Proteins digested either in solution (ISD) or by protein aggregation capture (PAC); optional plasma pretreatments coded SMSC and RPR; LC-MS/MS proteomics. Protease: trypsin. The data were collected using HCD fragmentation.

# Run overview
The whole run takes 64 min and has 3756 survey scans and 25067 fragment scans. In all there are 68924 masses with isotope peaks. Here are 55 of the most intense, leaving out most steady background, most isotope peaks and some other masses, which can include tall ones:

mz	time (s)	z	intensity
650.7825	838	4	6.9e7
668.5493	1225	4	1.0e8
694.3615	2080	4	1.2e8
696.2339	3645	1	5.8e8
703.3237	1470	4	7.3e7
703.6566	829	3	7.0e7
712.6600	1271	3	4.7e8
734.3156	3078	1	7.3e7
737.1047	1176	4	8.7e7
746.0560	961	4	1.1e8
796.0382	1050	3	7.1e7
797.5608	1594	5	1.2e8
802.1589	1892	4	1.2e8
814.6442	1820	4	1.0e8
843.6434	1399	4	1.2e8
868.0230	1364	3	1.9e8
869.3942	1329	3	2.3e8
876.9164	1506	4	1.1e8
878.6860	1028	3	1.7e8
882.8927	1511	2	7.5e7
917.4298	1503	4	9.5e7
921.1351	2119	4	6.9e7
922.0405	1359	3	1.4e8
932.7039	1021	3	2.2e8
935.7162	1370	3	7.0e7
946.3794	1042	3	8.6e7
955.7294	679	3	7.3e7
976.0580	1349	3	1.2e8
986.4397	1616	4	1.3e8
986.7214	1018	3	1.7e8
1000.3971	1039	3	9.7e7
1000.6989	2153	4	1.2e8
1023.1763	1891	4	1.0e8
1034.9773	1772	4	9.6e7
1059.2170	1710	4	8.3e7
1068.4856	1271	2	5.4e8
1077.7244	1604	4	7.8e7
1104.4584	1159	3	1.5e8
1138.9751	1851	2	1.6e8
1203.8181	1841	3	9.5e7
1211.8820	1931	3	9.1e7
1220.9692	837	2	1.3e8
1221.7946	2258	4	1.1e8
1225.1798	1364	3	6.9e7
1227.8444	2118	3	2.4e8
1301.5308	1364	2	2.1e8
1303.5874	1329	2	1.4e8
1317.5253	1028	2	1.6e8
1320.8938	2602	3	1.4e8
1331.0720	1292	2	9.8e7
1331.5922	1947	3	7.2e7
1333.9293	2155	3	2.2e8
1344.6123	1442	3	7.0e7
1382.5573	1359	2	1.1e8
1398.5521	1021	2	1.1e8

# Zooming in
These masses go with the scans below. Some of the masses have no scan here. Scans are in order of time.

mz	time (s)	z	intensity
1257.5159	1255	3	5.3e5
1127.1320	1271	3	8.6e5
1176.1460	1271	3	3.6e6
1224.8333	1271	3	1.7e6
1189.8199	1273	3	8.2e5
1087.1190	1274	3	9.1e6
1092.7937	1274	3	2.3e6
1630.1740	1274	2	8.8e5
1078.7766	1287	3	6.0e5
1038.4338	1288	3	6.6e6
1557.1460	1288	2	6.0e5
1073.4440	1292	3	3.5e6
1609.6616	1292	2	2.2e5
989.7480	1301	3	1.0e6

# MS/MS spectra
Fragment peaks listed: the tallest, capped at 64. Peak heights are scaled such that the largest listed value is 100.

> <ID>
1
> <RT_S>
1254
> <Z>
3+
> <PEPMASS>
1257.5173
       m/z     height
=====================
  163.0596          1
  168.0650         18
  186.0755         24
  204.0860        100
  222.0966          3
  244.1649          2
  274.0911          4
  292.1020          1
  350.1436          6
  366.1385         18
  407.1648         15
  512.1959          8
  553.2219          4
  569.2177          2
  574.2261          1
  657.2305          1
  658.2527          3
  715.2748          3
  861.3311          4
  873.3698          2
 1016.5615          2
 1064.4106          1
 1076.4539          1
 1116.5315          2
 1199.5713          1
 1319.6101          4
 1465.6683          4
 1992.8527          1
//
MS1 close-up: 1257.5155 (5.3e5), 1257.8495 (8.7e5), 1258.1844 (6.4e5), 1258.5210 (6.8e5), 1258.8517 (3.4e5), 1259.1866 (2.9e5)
Identified fragments: 168.07 (HexNAc-2H2O oxonium), 186.08 (HexNAc-H2O oxonium), 204.09 (HexNAc oxonium), 244.16 (y2), 274.09 (NeuAc-H2O oxonium), 292.10 (NeuAc oxonium), 366.14 (HexHexNAc oxonium), 512.20 (HexHexNAcFuc oxonium), 574.23 (b5), 657.23 (HexHexNAcNeuAc oxonium), 873.37 (b8), 1116.53 (Y0), 1319.61 (Y1), 1465.67 (Y1+Fuc)
Interpretation: NEC[Carbamidomethyl]GILADPK, glycosylated (about 2653 Da of glycan, composition uncertain), taking the precursor as the M+1 isotope peak 0.90

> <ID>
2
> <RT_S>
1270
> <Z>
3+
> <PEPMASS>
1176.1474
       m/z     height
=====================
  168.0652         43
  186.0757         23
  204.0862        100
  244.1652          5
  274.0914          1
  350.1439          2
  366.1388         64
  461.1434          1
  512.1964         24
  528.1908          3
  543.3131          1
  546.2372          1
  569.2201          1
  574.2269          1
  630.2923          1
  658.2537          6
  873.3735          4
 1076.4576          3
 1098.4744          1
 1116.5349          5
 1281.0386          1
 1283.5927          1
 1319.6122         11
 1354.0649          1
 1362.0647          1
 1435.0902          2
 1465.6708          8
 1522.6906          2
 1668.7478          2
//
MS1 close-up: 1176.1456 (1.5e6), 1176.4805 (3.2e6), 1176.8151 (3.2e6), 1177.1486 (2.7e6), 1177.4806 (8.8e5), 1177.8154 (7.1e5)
Identified fragments: 168.07 (HexNAc-2H2O oxonium), 186.08 (HexNAc-H2O oxonium), 204.09 (HexNAc oxonium), 244.17 (y2), 274.09 (NeuAc-H2O oxonium), 366.14 (HexHexNAc oxonium), 461.14 (b4), 512.20 (HexHexNAcFuc oxonium), 528.19 (Hex2HexNAc oxonium), 543.31 (y5), 574.23 (b5), 873.37 (b8), 1116.53 (Y0), 1319.61 (Y1), 1465.67 (Y1+Fuc), 1522.69 (Y2), 1668.75 (Y2+Fuc)
Interpretation: NEC[Carbamidomethyl]GILADPK carrying about 2409 Da of N-glycan of unsettled composition, taking the precursor as the M+1 isotope peak 0.90

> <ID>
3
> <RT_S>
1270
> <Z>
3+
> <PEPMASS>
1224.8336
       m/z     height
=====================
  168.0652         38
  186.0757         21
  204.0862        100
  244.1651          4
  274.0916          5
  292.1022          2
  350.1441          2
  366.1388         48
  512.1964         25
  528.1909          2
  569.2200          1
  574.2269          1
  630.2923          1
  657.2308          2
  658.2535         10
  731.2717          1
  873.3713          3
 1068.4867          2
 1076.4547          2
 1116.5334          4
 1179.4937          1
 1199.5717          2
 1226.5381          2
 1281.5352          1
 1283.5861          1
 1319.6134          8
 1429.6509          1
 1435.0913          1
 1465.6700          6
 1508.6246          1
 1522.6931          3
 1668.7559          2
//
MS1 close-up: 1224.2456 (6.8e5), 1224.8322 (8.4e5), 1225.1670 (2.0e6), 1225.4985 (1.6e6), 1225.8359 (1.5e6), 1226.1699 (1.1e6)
Identified fragments: 168.07 (HexNAc-2H2O oxonium), 186.08 (HexNAc-H2O oxonium), 204.09 (HexNAc oxonium), 244.17 (y2), 366.14 (HexHexNAc oxonium), 528.19 (Hex2HexNAc oxonium), 574.23 (b5), 873.37 (b8), 1116.53 (Y0), 1319.61 (Y1), 1522.69 (Y2)
Interpretation: NEC[Carbamidomethyl]GILADPK plus an N-glycan near 2556 Da; its composition is open 0.90

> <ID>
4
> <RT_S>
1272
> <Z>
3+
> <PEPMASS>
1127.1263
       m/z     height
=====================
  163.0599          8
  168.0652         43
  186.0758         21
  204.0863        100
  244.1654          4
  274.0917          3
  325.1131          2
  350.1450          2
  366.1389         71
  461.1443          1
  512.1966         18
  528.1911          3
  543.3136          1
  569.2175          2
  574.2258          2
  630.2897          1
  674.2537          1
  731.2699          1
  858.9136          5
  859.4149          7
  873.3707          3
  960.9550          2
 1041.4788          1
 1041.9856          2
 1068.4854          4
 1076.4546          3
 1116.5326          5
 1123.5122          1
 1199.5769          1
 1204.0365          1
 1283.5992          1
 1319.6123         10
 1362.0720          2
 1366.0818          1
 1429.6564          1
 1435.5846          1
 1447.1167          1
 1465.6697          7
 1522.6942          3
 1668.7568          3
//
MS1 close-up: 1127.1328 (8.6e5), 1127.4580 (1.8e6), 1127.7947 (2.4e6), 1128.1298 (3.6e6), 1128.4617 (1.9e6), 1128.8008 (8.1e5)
Identified fragments: 168.07 (HexNAc-2H2O oxonium), 186.08 (HexNAc-H2O oxonium), 204.09 (HexNAc oxonium), 244.17 (y2), 274.09 (NeuAc-H2O oxonium), 366.14 (HexHexNAc oxonium), 461.14 (b4), 512.20 (HexHexNAcFuc oxonium), 528.19 (Hex2HexNAc oxonium), 543.31 (y5), 574.23 (b5), 873.37 (b8), 1116.53 (Y0), 1319.61 (Y1), 1465.67 (Y1+Fuc), 1522.69 (Y2), 1668.76 (Y2+Fuc)
Interpretation: NEC[Carbamidomethyl]GILADPK carrying about 2263 Da of N-glycan of unsettled composition 0.90

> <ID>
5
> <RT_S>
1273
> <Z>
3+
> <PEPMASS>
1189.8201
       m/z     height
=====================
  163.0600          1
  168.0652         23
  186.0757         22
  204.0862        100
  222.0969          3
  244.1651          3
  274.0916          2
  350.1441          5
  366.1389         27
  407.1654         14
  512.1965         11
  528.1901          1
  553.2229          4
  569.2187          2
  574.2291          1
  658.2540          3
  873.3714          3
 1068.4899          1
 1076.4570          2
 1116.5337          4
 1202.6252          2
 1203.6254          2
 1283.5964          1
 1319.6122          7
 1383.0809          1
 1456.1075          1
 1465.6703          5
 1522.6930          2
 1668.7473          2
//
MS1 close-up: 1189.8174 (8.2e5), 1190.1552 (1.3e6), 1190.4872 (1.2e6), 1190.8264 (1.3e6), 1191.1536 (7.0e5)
Identified fragments: 168.07 (HexNAc-2H2O oxonium), 186.08 (HexNAc-H2O oxonium), 204.09 (HexNAc oxonium), 244.17 (y2), 274.09 (NeuAc-H2O oxonium), 366.14 (HexHexNAc oxonium), 512.20 (HexHexNAcFuc oxonium), 528.19 (Hex2HexNAc oxonium), 574.23 (b5), 873.37 (b8), 1116.53 (Y0), 1319.61 (Y1), 1465.67 (Y1+Fuc), 1522.69 (Y2), 1668.75 (Y2+Fuc)
Interpretation: NEC[Carbamidomethyl]GILADPK carrying about 2450 Da of N-glycan of unsettled composition, taking the precursor as the M+1 isotope peak 0.90

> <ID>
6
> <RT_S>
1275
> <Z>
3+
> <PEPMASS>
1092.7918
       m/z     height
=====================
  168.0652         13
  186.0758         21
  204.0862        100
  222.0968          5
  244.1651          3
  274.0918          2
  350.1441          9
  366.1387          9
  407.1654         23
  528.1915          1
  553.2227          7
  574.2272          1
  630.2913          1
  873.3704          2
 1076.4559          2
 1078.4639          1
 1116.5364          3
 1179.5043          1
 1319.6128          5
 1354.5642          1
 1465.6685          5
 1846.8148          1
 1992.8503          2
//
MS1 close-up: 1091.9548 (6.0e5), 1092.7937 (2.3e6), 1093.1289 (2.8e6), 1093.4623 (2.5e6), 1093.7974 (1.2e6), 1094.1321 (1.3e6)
Identified fragments: 168.07 (HexNAc-2H2O oxonium), 186.08 (HexNAc-H2O oxonium), 204.09 (HexNAc oxonium), 244.17 (y2), 366.14 (HexHexNAc oxonium), 528.19 (Hex2HexNAc oxonium), 574.23 (b5), 873.37 (b8), 1116.54 (Y0), 1319.61 (Y1), 1465.67 (Y1+Fuc), 1846.81 (Y4)
Interpretation: NEC[Carbamidomethyl]GILADPK, glycosylated (about 2159 Da of glycan, composition uncertain), taking the precursor as the M+1 isotope peak 0.90

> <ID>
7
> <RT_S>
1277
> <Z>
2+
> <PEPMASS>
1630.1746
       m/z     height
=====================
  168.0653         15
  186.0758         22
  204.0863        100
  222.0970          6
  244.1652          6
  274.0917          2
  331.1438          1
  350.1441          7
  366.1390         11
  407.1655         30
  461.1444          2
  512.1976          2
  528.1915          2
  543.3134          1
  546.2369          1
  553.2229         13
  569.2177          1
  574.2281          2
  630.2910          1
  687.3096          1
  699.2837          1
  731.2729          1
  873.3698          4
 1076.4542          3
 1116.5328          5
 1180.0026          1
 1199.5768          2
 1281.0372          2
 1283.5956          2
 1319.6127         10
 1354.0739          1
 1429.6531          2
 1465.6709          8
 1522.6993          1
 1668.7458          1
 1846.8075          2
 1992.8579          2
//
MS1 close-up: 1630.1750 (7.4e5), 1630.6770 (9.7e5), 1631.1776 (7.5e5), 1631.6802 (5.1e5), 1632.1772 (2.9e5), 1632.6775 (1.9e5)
Identified fragments: 168.07 (HexNAc-2H2O oxonium), 186.08 (HexNAc-H2O oxonium), 204.09 (HexNAc oxonium), 244.17 (y2), 331.14 (int(C[Carbamidomethyl]GI)), 366.14 (HexHexNAc oxonium), 461.14 (b4), 512.20 (HexHexNAcFuc oxonium), 528.19 (Hex2HexNAc oxonium), 543.31 (y5), 546.24 (a5), 574.23 (b5), 687.31 (b6), 873.37 (b8), 1116.53 (Y0), 1319.61 (Y1), 1465.67 (Y1+Fuc), 1522.70 (Y2), 1668.75 (Y2+Fuc), 1846.81 (Y4)
Interpretation: NEC[Carbamidomethyl]GILADPK, glycosylated (about 2143 Da of glycan, composition uncertain) 0.90

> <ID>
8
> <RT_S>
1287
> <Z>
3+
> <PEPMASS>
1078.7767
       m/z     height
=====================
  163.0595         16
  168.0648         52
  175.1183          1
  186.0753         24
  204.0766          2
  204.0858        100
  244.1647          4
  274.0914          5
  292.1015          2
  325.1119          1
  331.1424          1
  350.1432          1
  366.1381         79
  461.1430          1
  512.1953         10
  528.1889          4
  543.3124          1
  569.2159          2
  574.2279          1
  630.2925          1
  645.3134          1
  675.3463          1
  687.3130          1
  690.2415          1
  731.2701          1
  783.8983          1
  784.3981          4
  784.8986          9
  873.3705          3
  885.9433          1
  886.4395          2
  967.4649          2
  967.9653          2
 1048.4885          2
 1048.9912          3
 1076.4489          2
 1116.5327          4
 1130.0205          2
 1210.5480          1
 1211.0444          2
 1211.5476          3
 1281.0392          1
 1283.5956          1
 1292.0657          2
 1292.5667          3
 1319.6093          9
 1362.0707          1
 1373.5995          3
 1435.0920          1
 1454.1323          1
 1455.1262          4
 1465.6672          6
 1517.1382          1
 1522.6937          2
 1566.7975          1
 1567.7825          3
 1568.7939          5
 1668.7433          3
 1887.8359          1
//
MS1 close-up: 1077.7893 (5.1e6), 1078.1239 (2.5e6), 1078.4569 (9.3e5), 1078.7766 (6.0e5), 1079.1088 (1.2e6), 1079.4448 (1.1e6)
Identified fragments: 168.06 (HexNAc-2H2O oxonium), 186.08 (HexNAc-H2O oxonium), 204.09 (HexNAc oxonium), 244.16 (y2), 331.14 (int(C[Carbamidomethyl]GI)), 366.14 (HexHexNAc oxonium), 461.14 (b4), 512.20 (HexHexNAcFuc oxonium), 528.19 (Hex2HexNAc oxonium), 543.31 (y5), 574.23 (b5), 687.31 (b6), 873.37 (b8), 1116.53 (Y0), 1319.61 (Y1), 1465.67 (Y1+Fuc), 1522.69 (Y2), 1668.74 (Y2+Fuc)
Interpretation: NEC[Carbamidomethyl]GILADPK with an N-glycan of about 2118 Da, composition not settled 0.90

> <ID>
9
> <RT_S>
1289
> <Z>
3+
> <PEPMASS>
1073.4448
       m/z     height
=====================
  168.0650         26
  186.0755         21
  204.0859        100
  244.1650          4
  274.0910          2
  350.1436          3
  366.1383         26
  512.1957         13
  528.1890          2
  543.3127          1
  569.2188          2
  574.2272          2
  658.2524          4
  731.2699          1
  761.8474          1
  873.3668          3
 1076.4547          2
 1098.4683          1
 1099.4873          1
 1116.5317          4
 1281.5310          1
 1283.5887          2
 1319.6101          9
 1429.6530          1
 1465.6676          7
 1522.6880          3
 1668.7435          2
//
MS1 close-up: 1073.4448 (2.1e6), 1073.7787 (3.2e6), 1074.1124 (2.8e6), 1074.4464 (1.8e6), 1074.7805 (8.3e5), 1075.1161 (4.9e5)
Identified fragments: 168.07 (HexNAc-2H2O oxonium), 186.08 (HexNAc-H2O oxonium), 204.09 (HexNAc oxonium), 244.17 (y2), 366.14 (HexHexNAc oxonium), 512.20 (HexHexNAcFuc oxonium), 528.19 (Hex2HexNAc oxonium), 543.31 (y5), 574.23 (b5), 761.85 (Y2^2), 873.37 (b8), 1116.53 (Y0), 1319.61 (Y1), 1465.67 (Y1+Fuc), 1522.69 (Y2), 1668.74 (Y2+Fuc)
Interpretation: NEC[Carbamidomethyl]GILADPK with an N-glycan of about 2102 Da, composition not settled 0.90

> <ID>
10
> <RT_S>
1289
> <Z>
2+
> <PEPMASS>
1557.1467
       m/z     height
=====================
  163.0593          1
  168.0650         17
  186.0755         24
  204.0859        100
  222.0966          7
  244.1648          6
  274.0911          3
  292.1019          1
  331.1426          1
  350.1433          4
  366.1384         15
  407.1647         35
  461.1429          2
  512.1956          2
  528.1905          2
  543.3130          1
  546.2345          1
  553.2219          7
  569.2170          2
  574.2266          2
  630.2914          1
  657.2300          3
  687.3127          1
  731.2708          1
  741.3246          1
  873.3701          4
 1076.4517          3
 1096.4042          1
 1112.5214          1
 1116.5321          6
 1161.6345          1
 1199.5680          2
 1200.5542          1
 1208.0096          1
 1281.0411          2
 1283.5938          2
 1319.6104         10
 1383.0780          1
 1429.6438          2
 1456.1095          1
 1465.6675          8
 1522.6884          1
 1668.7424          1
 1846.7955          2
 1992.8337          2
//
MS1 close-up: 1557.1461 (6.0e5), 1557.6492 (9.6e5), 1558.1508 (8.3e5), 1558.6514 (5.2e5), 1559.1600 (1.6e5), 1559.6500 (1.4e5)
Identified fragments: 168.07 (HexNAc-2H2O oxonium), 186.08 (HexNAc-H2O oxonium), 204.09 (HexNAc oxonium), 244.16 (y2), 331.14 (int(C[Carbamidomethyl]GI)), 366.14 (HexHexNAc oxonium), 461.14 (b4), 512.20 (HexHexNAcFuc oxonium), 528.19 (Hex2HexNAc oxonium), 543.31 (y5), 546.23 (a5), 574.23 (b5), 687.31 (b6), 741.32 (b7-NH3), 873.37 (b8), 1116.53 (Y0), 1319.61 (Y1), 1465.67 (Y1+Fuc), 1522.69 (Y2), 1668.74 (Y2+Fuc), 1846.80 (Y4)
Interpretation: NEC[Carbamidomethyl]GILADPK carrying about 1997 Da of N-glycan of unsettled composition 0.90

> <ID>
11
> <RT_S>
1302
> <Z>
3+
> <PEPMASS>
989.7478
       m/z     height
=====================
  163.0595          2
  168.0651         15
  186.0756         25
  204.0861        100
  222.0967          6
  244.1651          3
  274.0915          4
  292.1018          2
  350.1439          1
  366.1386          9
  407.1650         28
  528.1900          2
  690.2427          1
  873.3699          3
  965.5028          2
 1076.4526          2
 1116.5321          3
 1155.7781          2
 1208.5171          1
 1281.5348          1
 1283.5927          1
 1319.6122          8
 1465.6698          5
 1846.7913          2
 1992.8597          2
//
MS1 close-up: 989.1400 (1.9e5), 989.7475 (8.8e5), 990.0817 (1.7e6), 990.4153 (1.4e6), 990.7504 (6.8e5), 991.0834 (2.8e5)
Identified fragments: no assignments
Interpretation: none found

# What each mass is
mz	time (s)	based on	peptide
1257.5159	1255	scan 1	NEC[Carbamidomethyl]GILADPK plus an N-glycan near 2653 Da; its composition is open, taking the precursor as the M+1 isotope peak
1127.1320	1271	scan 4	NEC[Carbamidomethyl]GILADPK plus an N-glycan near 2263 Da; its composition is open
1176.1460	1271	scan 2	NEC[Carbamidomethyl]GILADPK with an N-glycan of about 2409 Da, composition not settled, taking the precursor as the M+1 isotope peak
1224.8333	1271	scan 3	NEC[Carbamidomethyl]GILADPK, glycosylated (about 2556 Da of glycan, composition uncertain)
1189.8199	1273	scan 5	NEC[Carbamidomethyl]GILADPK with an N-glycan of about 2450 Da, composition not settled, taking the precursor as the M+1 isotope peak
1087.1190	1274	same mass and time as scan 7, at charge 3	NEC[Carbamidomethyl]GILADPK with an N-glycan of about 2143 Da, composition not settled
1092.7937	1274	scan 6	NEC[Carbamidomethyl]GILADPK carrying about 2159 Da of N-glycan of unsettled composition, taking the precursor as the M+1 isotope peak
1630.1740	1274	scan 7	NEC[Carbamidomethyl]GILADPK plus an N-glycan near 2143 Da; its composition is open
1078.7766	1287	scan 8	NEC[Carbamidomethyl]GILADPK plus an N-glycan near 2118 Da; its composition is open
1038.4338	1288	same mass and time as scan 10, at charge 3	NEC[Carbamidomethyl]GILADPK with an N-glycan of about 1997 Da, composition not settled
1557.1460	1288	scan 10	NEC[Carbamidomethyl]GILADPK, glycosylated (about 1997 Da of glycan, composition uncertain)
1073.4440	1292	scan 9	NEC[Carbamidomethyl]GILADPK, glycosylated (about 2102 Da of glycan, composition uncertain)
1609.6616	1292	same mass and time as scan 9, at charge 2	NEC[Carbamidomethyl]GILADPK plus an N-glycan near 2102 Da; its composition is open
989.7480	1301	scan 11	unknown